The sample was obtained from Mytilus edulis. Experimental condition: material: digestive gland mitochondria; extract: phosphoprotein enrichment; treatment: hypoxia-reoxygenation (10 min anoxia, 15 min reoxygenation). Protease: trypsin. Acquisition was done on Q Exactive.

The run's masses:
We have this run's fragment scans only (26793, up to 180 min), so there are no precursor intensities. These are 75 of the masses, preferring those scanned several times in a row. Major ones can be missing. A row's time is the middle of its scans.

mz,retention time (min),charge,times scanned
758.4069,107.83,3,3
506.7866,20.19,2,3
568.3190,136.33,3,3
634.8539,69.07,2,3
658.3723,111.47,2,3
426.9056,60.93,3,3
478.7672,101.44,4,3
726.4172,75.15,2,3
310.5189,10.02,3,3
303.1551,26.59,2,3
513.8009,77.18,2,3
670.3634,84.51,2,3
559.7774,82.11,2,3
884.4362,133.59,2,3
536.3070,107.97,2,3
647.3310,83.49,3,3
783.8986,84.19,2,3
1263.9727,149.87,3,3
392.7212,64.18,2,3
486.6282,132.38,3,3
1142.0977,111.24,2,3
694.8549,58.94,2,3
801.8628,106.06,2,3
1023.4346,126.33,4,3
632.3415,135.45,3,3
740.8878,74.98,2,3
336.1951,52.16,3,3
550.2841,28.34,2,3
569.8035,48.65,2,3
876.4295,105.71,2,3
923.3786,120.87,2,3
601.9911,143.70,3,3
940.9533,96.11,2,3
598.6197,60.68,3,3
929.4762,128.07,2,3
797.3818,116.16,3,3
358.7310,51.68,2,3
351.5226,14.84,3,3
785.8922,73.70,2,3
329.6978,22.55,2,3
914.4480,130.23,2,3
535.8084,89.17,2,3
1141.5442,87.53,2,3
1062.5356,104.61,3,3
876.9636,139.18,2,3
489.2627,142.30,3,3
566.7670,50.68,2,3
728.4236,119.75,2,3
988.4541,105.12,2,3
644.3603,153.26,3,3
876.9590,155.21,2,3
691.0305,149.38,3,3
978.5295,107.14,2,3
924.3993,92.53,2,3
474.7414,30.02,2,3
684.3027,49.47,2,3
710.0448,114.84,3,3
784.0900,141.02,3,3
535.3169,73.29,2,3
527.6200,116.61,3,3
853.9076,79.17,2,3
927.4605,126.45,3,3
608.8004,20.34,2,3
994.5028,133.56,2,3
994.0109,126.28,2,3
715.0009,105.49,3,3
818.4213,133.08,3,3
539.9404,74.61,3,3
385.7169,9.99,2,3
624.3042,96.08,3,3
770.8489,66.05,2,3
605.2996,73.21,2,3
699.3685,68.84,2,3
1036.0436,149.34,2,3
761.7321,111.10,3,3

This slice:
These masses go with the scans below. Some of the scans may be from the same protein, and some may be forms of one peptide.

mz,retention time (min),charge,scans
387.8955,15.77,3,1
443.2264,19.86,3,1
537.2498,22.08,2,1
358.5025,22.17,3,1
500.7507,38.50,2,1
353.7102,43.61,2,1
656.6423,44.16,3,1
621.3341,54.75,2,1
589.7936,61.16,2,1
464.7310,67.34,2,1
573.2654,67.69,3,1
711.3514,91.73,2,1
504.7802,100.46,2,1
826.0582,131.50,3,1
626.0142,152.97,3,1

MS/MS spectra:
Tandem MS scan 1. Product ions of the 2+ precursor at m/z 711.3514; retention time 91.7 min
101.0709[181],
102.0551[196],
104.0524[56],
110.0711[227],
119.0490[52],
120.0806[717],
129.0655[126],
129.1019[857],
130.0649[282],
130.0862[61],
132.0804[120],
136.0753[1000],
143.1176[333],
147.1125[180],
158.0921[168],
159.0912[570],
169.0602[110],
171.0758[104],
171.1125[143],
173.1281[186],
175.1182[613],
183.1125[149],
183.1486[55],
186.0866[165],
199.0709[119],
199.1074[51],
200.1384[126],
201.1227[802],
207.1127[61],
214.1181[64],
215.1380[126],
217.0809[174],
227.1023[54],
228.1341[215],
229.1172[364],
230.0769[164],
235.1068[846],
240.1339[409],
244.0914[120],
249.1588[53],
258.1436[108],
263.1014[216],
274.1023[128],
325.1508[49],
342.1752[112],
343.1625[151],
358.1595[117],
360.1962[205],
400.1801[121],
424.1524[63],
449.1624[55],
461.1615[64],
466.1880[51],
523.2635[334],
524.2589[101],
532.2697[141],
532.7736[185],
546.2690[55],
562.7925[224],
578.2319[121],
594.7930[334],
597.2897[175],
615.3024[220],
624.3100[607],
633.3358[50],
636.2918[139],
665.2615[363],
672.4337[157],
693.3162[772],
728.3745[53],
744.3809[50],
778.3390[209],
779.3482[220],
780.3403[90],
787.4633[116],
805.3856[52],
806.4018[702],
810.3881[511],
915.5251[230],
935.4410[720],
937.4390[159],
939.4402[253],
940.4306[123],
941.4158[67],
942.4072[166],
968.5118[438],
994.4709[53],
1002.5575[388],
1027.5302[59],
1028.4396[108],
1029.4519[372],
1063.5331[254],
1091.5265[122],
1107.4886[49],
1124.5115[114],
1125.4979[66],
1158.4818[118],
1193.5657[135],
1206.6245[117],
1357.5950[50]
Fragment matches:
102.0551: immonium E
104.0524: immonium M
158.0921: y1-NH3
175.1182: y1
201.1227: a2
228.1341: int LGG
229.1172: b2
358.1595: b3
449.1624: y3-NH3
466.1880: y3
523.2635: y9-H2O^2
532.2697: y9^2
532.7736: y9^2+i
597.2897: b5-H2O
615.3024: b5
636.2918: y5
693.3162: y6
728.3745: b6
806.4018: y7
935.4410: y8
1063.5331: y9
ID: DLEKELGGLC(cam)MR selected as M+1 (99%)
Protein: ACAD10 (MEDL_20494, A0A8S3RDD0)

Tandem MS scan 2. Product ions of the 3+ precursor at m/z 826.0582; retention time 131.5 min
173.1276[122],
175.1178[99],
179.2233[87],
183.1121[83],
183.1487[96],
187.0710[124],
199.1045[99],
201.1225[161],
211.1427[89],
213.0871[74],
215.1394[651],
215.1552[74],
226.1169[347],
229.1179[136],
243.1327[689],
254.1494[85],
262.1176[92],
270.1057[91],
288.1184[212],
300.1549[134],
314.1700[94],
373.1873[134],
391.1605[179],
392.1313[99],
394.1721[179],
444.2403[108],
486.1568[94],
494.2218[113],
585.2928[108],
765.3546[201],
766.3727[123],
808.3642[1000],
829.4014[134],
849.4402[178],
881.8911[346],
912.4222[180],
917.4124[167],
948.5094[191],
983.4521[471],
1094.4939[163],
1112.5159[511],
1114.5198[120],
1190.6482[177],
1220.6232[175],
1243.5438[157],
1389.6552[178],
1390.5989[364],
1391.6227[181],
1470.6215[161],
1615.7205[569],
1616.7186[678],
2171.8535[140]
Fragment matches:
187.0710: int GE
215.1394: a2
226.1169: int PQ
243.1327: b2
262.1176: y4^2
270.1057: int ETG-H2O
288.1184: int ETG
300.1549: int GEL
314.1700: int ELA
373.1873: int FPQ
394.1721: y3
765.3546: y6
808.3642: y13^2
881.8911: y14^2
912.4222: y7
917.4124: y15^2
983.4521: y8
1094.4939: y9-H2O
1112.5159: y9
1243.5438: y10
1390.5989: y11
1615.7205: y13
1616.7186: y13+i
ID: LETGELAFPQFMEAFNKEC(cam)SK (99%)
Protein: ACAD10 (MEDL_20494, A0A8S3RDD0)

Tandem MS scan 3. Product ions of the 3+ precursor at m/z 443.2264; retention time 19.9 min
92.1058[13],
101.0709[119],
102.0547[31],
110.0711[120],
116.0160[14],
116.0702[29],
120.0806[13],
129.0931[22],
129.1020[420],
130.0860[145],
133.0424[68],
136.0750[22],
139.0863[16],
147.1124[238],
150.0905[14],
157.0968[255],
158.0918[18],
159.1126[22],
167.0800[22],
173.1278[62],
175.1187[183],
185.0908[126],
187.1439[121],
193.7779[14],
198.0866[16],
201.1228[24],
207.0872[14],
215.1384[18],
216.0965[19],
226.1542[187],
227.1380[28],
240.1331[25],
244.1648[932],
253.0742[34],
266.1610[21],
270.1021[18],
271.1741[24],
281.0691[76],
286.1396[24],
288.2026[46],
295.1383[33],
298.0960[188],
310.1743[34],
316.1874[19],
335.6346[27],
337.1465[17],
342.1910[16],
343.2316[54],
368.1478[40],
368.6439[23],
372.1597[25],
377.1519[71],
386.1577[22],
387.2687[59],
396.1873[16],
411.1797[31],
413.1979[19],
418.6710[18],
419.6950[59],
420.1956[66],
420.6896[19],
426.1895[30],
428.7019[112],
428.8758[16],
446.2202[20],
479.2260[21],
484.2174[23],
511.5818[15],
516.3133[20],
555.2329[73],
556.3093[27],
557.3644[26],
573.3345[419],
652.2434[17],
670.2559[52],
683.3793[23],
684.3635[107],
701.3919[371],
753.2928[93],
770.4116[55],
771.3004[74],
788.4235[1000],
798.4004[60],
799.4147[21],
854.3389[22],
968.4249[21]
Fragment matches:
102.0547: immonium E
110.0711: immonium H
129.1020: y1-H2O
130.0860: y1-NH3
133.0424: a1
147.1124: y1
226.1542: y2-H2O
227.1380: y2-NH3
244.1648: y2
270.1021: a2
298.0960: b2
316.1874: int TIT
335.6346: b5^2
343.2316: y3
377.1519: b6-H2O^2
386.1577: b6^2
426.1895: b3
484.2174: b8-H2O^2
555.2329: b4
557.3644: y5
652.2434: b5-H2O
670.2559: b5
753.2928: b6-H2O
771.3004: b6
ID: C(cam)HKEDTITVPK (99%)
Protein: ACAD10 (MEDL_20494, A0A8S3RDD0)

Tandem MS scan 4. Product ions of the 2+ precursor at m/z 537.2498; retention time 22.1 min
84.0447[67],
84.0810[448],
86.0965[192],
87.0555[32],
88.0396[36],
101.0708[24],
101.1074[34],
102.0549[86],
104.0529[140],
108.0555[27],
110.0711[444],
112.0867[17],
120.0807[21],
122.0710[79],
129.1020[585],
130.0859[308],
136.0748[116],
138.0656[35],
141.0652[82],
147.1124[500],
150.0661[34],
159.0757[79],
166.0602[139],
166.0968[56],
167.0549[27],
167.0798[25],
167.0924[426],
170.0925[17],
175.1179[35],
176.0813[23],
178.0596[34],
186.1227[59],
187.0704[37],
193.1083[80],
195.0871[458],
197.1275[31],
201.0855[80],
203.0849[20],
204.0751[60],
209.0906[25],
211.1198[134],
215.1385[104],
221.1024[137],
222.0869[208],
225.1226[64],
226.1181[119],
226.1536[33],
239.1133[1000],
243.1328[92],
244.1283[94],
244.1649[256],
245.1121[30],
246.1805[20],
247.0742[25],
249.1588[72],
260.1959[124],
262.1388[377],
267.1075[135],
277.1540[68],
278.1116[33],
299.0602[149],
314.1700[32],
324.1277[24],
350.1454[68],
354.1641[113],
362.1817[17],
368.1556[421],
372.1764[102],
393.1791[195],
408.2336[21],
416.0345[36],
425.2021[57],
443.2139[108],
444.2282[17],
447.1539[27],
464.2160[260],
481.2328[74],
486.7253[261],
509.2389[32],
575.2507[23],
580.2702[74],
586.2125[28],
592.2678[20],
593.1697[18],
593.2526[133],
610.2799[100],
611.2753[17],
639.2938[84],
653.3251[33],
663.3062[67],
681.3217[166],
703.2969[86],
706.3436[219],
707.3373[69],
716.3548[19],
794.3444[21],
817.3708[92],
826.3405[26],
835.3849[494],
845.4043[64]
Fragment matches:
84.0447: immonium E-H2O
84.0810: immonium K-NH3
86.0965: immonium L/I
88.0396: immonium D
101.1074: immonium K
102.0549: immonium E
104.0529: immonium M
110.0711: immonium H
129.1020: y1-H2O
130.0859: y1-NH3
147.1124: y1
201.0855: int EA
203.0849: int AM
211.1198: a2
215.1385: int EI-CO
221.1024: b2-H2O
225.1226: int EI-H2O
239.1133: b2
243.1328: int EI
244.1283: y2-H2O
245.1121: y2-NH3
247.0742: int MD
262.1388: y2
267.1075: int HE
314.1700: int IEA
350.1454: b3-H2O
354.1641: int EIE-H2O
368.1556: b3
372.1764: int EIE
393.1791: y3
443.2139: int EIEA
447.1539: int EAMD
464.2160: y4
486.7253: y8^2
575.2507: y5-H2O
592.2678: b5-H2O
593.2526: y5
610.2799: b5
653.3251: a6
663.3062: b6-H2O
681.3217: b6
706.3436: y6
794.3444: b7-H2O
817.3708: y7-H2O
835.3849: y7
ID: THEIEAMDK (99%)
Protein: ACAD10 (MEDL_20494, A0A8S3RDD0)

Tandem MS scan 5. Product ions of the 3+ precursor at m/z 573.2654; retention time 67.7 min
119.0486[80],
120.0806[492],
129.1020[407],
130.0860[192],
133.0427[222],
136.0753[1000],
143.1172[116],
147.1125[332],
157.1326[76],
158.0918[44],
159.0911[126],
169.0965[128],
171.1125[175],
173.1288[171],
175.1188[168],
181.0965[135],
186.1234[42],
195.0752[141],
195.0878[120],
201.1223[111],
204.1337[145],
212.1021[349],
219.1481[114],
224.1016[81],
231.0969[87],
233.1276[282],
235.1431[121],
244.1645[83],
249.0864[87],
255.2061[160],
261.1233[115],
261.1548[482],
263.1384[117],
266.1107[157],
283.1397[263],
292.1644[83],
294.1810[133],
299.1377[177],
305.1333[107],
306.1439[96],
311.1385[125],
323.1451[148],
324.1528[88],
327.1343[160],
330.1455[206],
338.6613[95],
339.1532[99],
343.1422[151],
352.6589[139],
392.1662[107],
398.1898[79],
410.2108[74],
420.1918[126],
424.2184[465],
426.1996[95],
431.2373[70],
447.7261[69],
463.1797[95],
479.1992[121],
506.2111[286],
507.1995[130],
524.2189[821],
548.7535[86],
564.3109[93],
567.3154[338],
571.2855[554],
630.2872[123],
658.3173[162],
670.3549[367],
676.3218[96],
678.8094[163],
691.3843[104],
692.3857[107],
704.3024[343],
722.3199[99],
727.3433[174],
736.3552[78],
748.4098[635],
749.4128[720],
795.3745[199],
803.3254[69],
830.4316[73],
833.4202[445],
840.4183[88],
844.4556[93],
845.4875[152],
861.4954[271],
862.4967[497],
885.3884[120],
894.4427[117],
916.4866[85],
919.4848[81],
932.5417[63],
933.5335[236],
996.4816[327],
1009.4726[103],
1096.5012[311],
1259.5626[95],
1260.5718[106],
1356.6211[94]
Fragment matches:
120.0806: immonium F
129.1020: y1-H2O
130.0860: y1-NH3
136.0753: immonium Y
147.1125: y1
186.1234: y2-H2O
195.0878: b2
204.1337: y2
261.1548: y3
305.1333: b3-H2O
311.1385: b6^2
323.1451: b3
352.6589: b7-H2O^2
392.1662: b4-H2O
424.2184: y4
426.1996: int YYV
506.2111: b5-H2O
524.2189: b5
571.2855: y5
670.3549: y6
704.3024: b7-H2O
722.3199: b7
833.4202: y7
885.3884: b8
996.4816: y8
ID: HGQSNPTYYVFYGGK (90%)
Protein: ACAD10 (MEDL_20494, A0A8S3RDD0)

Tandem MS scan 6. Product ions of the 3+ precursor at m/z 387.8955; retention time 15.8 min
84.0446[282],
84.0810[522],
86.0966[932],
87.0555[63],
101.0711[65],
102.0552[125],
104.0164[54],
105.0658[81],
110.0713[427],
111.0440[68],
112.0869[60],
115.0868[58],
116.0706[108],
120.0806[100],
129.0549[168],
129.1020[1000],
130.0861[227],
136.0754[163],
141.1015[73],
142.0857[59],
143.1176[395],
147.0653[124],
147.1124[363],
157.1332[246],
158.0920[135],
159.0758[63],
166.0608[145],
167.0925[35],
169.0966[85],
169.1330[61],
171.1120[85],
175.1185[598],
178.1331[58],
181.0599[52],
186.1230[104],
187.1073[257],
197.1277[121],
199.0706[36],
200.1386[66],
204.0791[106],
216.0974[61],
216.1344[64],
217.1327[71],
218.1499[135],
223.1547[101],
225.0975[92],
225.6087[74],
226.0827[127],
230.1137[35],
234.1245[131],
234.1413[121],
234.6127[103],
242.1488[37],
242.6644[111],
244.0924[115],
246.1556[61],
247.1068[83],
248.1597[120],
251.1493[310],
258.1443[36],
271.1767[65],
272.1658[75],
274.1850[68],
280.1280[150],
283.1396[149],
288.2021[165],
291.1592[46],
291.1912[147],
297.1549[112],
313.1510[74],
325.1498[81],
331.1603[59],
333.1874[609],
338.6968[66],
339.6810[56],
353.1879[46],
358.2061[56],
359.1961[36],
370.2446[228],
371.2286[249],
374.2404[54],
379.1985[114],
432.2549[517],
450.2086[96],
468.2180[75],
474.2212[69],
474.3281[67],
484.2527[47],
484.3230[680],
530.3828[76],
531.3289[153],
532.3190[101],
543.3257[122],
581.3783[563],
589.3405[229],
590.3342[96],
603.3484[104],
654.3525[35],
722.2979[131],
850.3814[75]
Fragment matches:
84.0810: immonium K-NH3
86.0966: immonium L/I
110.0713: immonium H
112.0869: immonium R-NH3
158.0920: y1-NH3
175.1185: y1
223.1547: a2
242.6644: y4^2
251.1493: b2
271.1767: y2-NH3
288.2021: y2
291.1912: y5^2
313.1510: int SKD-H2O
331.1603: int SKD
339.6810: b6^2
370.2446: y3-NH3
379.1985: b7-H2O^2
468.2180: int HSKD
484.3230: y4
581.3783: y5
ID: LHSKDPPVIR (98%)
Protein: ACAD10 (MEDL_20494, A0A8S3RDD0)

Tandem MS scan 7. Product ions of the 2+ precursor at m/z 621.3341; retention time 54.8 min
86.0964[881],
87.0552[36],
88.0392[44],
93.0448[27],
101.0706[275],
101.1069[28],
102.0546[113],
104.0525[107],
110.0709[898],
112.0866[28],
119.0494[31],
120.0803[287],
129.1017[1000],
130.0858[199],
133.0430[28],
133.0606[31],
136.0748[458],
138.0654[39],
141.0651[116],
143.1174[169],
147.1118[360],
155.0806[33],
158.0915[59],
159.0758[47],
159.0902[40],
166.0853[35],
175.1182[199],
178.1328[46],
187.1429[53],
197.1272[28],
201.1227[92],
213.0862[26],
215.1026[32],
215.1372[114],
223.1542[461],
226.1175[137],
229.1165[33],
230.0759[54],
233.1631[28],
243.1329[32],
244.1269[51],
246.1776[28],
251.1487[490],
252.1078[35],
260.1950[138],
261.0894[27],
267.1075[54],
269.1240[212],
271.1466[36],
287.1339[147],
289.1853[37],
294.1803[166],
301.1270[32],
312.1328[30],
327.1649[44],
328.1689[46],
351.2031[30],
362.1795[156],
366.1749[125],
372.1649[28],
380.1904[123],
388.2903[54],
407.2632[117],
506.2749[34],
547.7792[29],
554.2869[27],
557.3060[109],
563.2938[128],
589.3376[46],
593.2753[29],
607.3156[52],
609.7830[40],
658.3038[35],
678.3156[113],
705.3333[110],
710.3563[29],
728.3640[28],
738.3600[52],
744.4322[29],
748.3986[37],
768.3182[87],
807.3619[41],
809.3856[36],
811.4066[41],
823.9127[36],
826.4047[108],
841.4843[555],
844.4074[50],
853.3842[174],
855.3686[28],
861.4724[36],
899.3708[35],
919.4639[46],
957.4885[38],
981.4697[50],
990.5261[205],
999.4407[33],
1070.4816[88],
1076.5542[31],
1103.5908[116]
Fragment matches:
86.0964: immonium L/I
87.0552: immonium N
88.0392: immonium D
101.1069: immonium K
102.0546: immonium E
104.0525: immonium M
110.0709: immonium H
129.1017: y1-H2O
130.0858: y1-NH3
147.1118: y1
223.1542: a2
251.1487: b2
260.1950: y2
362.1795: b3-H2O
380.1904: b3
388.2903: y3
547.7792: b9^2
607.3156: b5
710.3563: a6
738.3600: b6
748.3986: y6
853.3842: b7
861.4724: y7
981.4697: b8
990.5261: y8
1076.5542: b9-H2O
1103.5908: y9
ID: HLEINMDKLK selected as M+1 (90%)
Protein: ACAD10 (MEDL_20494, A0A8S3RDD0)

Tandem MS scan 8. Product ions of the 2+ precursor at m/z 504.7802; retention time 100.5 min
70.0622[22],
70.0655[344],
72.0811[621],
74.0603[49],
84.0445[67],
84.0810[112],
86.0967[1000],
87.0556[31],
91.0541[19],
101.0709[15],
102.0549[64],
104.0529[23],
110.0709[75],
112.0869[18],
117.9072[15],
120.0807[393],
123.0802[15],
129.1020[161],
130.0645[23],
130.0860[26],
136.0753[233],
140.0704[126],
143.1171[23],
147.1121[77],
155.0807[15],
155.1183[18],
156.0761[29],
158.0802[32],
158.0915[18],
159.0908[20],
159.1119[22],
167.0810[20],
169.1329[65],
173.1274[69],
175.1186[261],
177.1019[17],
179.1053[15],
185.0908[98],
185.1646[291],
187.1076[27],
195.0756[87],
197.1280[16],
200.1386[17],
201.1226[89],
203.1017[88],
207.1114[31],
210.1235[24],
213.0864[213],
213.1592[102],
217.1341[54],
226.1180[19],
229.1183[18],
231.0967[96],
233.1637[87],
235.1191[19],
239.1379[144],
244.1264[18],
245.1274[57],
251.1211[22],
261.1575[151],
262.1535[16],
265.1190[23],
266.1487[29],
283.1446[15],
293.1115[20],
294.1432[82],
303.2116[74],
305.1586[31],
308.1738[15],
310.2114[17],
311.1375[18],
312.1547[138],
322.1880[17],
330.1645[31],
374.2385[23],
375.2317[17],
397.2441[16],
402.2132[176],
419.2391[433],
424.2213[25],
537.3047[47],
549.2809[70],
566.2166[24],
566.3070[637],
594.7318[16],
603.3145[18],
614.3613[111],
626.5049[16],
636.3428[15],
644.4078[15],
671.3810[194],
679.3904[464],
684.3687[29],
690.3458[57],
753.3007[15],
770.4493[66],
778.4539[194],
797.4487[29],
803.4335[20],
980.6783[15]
Fragment matches:
70.0655: immonium P
72.0811: immonium V
74.0603: immonium T
84.0445: immonium E-H2O
86.0967: immonium L/I
102.0549: a1
112.0869: immonium R-NH3
120.0807: immonium F
158.0915: y1-NH3
173.1274: int TV-CO
175.1186: y1
185.1646: int VI-CO
201.1226: int TV
203.1017: a2
213.0864: b2-H2O
213.1592: int VI
217.1341: int FP-CO
231.0967: b2
233.1637: int IF-CO
245.1274: int FP
261.1575: int IF
305.1586: y2-NH3
312.1547: b3-H2O
322.1880: y2
330.1645: b3
402.2132: y3-NH3
419.2391: y3
549.2809: y4-NH3
566.3070: y4
679.3904: y5
778.4539: y6
ID: ETVIFPFR (99%)
Protein: ATAD1 (MEDL_15732, A0A8S3QWH9)

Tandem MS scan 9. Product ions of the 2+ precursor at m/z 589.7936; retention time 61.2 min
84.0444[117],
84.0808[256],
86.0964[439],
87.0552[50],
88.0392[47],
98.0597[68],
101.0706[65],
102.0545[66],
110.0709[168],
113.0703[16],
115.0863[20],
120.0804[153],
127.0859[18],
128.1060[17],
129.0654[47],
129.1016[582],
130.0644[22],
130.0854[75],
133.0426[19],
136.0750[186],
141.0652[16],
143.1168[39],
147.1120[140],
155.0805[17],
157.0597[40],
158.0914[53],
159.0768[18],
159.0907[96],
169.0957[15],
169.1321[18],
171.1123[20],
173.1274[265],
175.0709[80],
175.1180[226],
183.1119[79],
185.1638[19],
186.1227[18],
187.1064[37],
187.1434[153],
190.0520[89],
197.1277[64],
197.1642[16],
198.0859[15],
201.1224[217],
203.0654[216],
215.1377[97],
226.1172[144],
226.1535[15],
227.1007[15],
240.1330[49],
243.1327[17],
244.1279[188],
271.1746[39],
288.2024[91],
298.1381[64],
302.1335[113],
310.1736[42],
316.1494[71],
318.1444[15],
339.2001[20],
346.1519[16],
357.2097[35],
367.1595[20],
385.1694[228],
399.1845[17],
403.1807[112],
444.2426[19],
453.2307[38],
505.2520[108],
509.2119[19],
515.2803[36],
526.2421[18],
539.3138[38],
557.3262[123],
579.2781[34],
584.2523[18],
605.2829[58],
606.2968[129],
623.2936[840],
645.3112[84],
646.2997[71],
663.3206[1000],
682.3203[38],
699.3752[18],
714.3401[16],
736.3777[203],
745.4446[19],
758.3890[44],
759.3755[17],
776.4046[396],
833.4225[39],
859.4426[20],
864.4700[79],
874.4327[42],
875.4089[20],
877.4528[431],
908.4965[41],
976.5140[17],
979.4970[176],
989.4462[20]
Fragment matches:
86.0964: immonium L/I
88.0392: immonium D
133.0426: immonium C(cam)
158.0914: y1-NH3
175.0709: a2
175.1180: y1
203.0654: b2
271.1746: y2-NH3
288.2024: y2
298.1381: int DVT-H2O
302.1335: b3
316.1494: int DVT
385.1694: b4-H2O
403.1807: b4
505.2520: y4
606.2968: y5
645.3112: y6-H2O
646.2997: y6-NH3
663.3206: y6
758.3890: y7-H2O
759.3755: y7-NH3
776.4046: y7
859.4426: y8-H2O
877.4528: y8
976.5140: y9
ID: SDVTLGTGC(cam)LR (99%)
Protein: Metalloendopeptidase (MEDL_22844, A0A8S3RQS8)

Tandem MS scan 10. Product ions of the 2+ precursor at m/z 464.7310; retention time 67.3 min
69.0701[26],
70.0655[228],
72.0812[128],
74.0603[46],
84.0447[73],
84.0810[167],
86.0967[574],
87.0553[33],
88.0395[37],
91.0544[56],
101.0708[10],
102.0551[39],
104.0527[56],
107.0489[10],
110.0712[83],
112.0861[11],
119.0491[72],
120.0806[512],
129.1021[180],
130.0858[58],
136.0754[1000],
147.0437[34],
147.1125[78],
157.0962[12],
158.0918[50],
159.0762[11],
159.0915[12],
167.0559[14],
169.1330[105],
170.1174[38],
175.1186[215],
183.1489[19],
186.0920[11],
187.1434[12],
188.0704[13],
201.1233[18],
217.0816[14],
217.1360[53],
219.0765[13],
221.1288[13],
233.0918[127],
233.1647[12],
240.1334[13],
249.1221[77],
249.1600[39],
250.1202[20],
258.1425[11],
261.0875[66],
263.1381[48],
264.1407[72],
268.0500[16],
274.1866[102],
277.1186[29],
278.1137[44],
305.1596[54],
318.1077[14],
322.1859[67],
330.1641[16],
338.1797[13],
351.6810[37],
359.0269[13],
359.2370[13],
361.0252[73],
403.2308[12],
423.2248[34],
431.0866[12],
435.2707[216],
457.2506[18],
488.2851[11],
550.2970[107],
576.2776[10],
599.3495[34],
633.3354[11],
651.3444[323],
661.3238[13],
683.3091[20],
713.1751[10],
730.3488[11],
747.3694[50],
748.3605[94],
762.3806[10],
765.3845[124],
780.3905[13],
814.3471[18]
Fragment matches:
74.0603: immonium T
86.0967: immonium L/I
87.0553: immonium N
88.0395: immonium D
112.0861: immonium R-NH3
120.0806: immonium F
136.0754: immonium Y
158.0918: y1-NH3
175.1186: y1
217.0816: int TD
250.1202: a2
261.0875: b2-NH3
278.1137: b2
305.1596: y2-NH3
322.1859: y2
330.1641: int TDI
435.2707: y3
550.2970: y4
633.3354: y5-H2O
651.3444: y5
747.3694: y6-H2O
748.3605: y6-NH3
765.3845: y6
ID: YNTDIFR (99%)
Protein: Ig-like domain-containing protein (MEDL_37027, A0A8S3SQL3)

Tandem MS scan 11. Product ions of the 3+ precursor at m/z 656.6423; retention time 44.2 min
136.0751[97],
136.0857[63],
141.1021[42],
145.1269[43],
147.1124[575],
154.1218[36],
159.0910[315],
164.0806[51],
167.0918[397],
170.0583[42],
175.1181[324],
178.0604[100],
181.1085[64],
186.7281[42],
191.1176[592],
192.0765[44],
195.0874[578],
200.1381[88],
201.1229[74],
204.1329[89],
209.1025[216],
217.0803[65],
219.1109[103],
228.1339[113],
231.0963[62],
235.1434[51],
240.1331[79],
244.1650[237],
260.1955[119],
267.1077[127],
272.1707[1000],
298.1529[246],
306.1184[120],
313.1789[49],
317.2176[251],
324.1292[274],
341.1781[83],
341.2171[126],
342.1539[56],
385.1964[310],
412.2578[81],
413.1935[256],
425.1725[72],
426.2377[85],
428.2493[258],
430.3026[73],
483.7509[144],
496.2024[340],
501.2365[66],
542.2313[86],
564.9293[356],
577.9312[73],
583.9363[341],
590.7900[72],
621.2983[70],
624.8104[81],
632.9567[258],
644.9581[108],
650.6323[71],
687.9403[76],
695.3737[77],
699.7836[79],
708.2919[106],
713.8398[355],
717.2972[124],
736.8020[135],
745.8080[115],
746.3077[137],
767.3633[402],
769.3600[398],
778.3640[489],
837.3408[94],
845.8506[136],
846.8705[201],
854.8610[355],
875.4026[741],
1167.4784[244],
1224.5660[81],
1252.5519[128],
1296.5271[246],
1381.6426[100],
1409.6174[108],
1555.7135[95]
Fragment matches:
136.0751: immonium Y
147.1124: y1
191.1176: a2
201.1229: y4-NH3^2
219.1109: b2
260.1955: y2
306.1184: int GHE-H2O
317.2176: y3
324.1292: int GHE
342.1539: int FGH
385.1964: a4
413.1935: b4
425.1725: int GHET
426.2377: y7^2
483.7509: y8^2
542.2313: b5
564.9293: y14^3
583.9363: y15^3
632.9567: y16^3
650.6323: precursor-H2O^3
695.3737: y6
713.8398: y12^2
769.3600: y13-H2O^2
778.3640: y13^2
845.8506: b15-H2O^2
854.8610: b15^2
875.4026: y15^2
1224.5660: y10
1555.7135: y13
ID: AFGHETTEEDRYNTGIK (99%)
Protein: ABCB10 (MEDL_57442, A0A8S3UIP7)

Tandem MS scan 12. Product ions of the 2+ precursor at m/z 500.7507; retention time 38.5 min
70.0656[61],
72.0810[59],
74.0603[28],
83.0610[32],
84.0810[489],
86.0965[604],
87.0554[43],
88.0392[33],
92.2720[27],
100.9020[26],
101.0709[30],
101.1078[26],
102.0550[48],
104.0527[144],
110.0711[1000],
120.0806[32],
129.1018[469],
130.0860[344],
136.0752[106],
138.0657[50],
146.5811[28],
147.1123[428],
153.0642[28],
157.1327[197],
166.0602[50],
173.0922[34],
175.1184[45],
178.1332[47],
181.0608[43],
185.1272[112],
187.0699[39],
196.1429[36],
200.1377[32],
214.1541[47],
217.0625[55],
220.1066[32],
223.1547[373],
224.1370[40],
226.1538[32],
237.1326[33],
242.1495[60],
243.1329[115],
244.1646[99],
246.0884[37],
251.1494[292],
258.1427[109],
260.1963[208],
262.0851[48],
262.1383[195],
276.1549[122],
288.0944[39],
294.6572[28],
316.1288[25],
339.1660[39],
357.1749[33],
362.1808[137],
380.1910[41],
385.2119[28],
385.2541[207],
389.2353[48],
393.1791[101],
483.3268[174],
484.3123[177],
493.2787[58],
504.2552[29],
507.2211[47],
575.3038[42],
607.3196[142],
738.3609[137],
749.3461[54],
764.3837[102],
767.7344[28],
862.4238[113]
Fragment matches:
84.0810: immonium K-NH3
86.0965: immonium L/I
87.0554: immonium N
88.0392: immonium D
101.1078: immonium K
102.0550: immonium E
104.0527: immonium M
110.0711: immonium H
129.1018: y1-H2O
130.0860: y1-NH3
147.1123: y1
223.1547: a2
243.1329: int LE
246.0884: int NM
251.1494: b2
262.1383: y2
339.1660: int EIN-H2O
357.1749: int EIN
362.1808: b3-H2O
380.1910: b3
393.1791: y3
493.2787: b4
507.2211: y4
607.3196: b5
738.3609: b6
749.3461: y6
862.4238: y7
ID: HLEINMDK selected as M+1 (99%)
Protein: ACAD10 (MEDL_20494, A0A8S3RDD0)

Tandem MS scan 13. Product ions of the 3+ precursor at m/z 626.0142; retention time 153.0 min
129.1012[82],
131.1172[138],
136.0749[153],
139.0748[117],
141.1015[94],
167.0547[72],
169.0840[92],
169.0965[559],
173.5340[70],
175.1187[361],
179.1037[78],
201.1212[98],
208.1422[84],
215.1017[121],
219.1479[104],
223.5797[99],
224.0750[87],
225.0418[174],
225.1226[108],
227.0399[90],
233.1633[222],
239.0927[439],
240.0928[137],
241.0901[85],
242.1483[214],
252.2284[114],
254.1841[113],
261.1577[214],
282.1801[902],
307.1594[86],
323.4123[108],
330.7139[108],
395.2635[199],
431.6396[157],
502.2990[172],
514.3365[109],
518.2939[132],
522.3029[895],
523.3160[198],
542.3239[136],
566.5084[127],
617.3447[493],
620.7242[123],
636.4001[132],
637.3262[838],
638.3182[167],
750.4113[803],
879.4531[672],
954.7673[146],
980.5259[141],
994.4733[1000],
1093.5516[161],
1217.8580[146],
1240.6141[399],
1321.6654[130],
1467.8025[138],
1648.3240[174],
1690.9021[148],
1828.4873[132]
Fragment matches:
141.1015: int PA-CO
169.0965: int PA
175.1187: y1
215.1017: int VD
225.1226: b2-NH3
233.1633: int IF-CO
242.1483: b2
261.1577: int IF
282.1801: int PAI
395.2635: int PAII
522.3029: y4
523.3160: b5
636.4001: b6
637.3262: y5
750.4113: y6
879.4531: y7
980.5259: b9-NH3
994.4733: y8
1093.5516: y9
1240.6141: y10
ID: LQPAIIFVDEIDSFLR (99%)
Protein: ATAD1 (MEDL_15732, A0A8S3QWH9)

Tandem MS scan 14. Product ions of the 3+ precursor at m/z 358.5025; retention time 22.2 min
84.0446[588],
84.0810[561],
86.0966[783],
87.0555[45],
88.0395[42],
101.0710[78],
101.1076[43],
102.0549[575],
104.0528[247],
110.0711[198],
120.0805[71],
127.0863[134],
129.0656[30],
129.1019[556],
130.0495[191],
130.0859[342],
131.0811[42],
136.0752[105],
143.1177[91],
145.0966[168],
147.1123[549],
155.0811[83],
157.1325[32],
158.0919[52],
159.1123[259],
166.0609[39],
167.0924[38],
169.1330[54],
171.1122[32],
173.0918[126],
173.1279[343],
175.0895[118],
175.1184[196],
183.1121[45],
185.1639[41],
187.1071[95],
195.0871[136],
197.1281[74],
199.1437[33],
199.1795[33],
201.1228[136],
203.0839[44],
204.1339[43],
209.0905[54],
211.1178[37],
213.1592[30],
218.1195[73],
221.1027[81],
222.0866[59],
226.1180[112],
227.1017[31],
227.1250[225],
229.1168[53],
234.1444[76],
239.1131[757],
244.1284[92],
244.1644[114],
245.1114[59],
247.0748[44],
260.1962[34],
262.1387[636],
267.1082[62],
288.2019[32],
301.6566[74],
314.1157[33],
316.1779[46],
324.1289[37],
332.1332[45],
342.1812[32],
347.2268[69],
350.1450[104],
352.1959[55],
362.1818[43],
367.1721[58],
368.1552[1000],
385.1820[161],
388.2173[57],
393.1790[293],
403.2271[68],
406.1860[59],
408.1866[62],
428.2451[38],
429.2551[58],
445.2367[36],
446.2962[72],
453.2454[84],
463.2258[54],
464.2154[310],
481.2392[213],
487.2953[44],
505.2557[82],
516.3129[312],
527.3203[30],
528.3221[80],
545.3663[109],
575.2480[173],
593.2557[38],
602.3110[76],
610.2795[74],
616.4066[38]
The same neutral mass as scan 4, in a different charge state and at about the same time. The peaks in common include that scan's b2, b3, b5, y1, y2, y3, y4 and y5.
Fragment matches:
84.0446: immonium E-H2O
84.0810: immonium K-NH3
86.0966: immonium L/I
88.0395: immonium D
101.1076: immonium K
102.0549: immonium E
104.0528: immonium M
110.0711: immonium H
129.1019: y1-H2O
130.0859: y1-NH3
147.1123: y1
175.0895: int AM-CO
203.0839: int AM
211.1178: a2
221.1027: b2-H2O
239.1131: b2
244.1284: y2-H2O
245.1114: y2-NH3
247.0748: int MD
262.1387: y2
267.1082: int HE
350.1450: b3-H2O
368.1552: b3
393.1790: y3
453.2454: a4
463.2258: b4-H2O
464.2154: y4
481.2392: b4
575.2480: y5-H2O
593.2557: y5
610.2795: b5
ID: THEIEAMDK (99%)
Protein: ACAD10 (MEDL_20494, A0A8S3RDD0)

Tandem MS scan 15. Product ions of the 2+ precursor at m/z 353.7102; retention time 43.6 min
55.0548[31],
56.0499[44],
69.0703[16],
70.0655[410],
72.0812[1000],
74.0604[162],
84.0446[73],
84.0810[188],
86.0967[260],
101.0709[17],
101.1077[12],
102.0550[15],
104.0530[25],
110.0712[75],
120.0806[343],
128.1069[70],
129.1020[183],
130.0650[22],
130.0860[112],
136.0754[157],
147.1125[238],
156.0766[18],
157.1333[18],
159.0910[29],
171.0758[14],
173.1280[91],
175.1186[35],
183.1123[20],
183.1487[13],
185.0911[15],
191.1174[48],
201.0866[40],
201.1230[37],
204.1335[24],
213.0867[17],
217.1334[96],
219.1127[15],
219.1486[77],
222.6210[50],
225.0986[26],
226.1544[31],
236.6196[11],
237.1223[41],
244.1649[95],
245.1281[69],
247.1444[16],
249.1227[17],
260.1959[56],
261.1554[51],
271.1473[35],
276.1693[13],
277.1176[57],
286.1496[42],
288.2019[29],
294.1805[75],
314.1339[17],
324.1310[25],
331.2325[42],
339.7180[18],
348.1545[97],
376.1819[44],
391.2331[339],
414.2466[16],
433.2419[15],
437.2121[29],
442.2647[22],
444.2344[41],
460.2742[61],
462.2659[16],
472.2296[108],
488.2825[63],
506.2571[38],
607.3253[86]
Fragment matches: none made
ID: unknown

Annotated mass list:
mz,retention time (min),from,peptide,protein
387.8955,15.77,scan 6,LHSKDPPVIR,ACAD10 (A0A8S3RDD0)
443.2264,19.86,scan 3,C(cam)HKEDTITVPK,ACAD10 (A0A8S3RDD0)
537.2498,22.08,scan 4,THEIEAMDK,ACAD10 (A0A8S3RDD0)
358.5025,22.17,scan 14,THEIEAMDK,ACAD10 (A0A8S3RDD0)
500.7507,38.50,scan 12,HLEINMDK selected as M+1,ACAD10 (A0A8S3RDD0)
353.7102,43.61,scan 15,not assigned,-
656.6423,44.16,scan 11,AFGHETTEEDRYNTGIK,ABCB10 (A0A8S3UIP7)
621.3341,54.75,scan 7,HLEINMDKLK selected as M+1,ACAD10 (A0A8S3RDD0)
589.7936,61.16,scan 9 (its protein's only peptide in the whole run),SDVTLGTGC(cam)LR,Metalloendopeptidase (A0A8S3RQS8) (rests on one peptide)
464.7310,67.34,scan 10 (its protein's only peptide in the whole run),YNTDIFR,Ig-like domain-containing protein (A0A8S3SQL3) (rests on one peptide)
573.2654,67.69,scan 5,HGQSNPTYYVFYGGK,ACAD10 (A0A8S3RDD0)
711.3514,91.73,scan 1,DLEKELGGLC(cam)MR selected as M+1,ACAD10 (A0A8S3RDD0)
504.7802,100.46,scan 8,ETVIFPFR,ATAD1 (A0A8S3QWH9)
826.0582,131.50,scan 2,LETGELAFPQFMEAFNKEC(cam)SK,ACAD10 (A0A8S3RDD0)
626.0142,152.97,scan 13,LQPAIIFVDEIDSFLR,ATAD1 (A0A8S3QWH9)

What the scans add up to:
- Scans 1, 2, 3, 4, 5, 6, 7, 12 and 14: 8 peptides of ACAD10 (MEDL_20494, A0A8S3RDD0). These scans cover residues 87-107, 171-203, 212-221, 225-239 and 366-374 of its 555 residues.
- Scans 8 and 13: 2 peptides of ATAD1 (MEDL_15732, A0A8S3QWH9). These scans cover residues 168-175 and 247-262 of its 429 residues.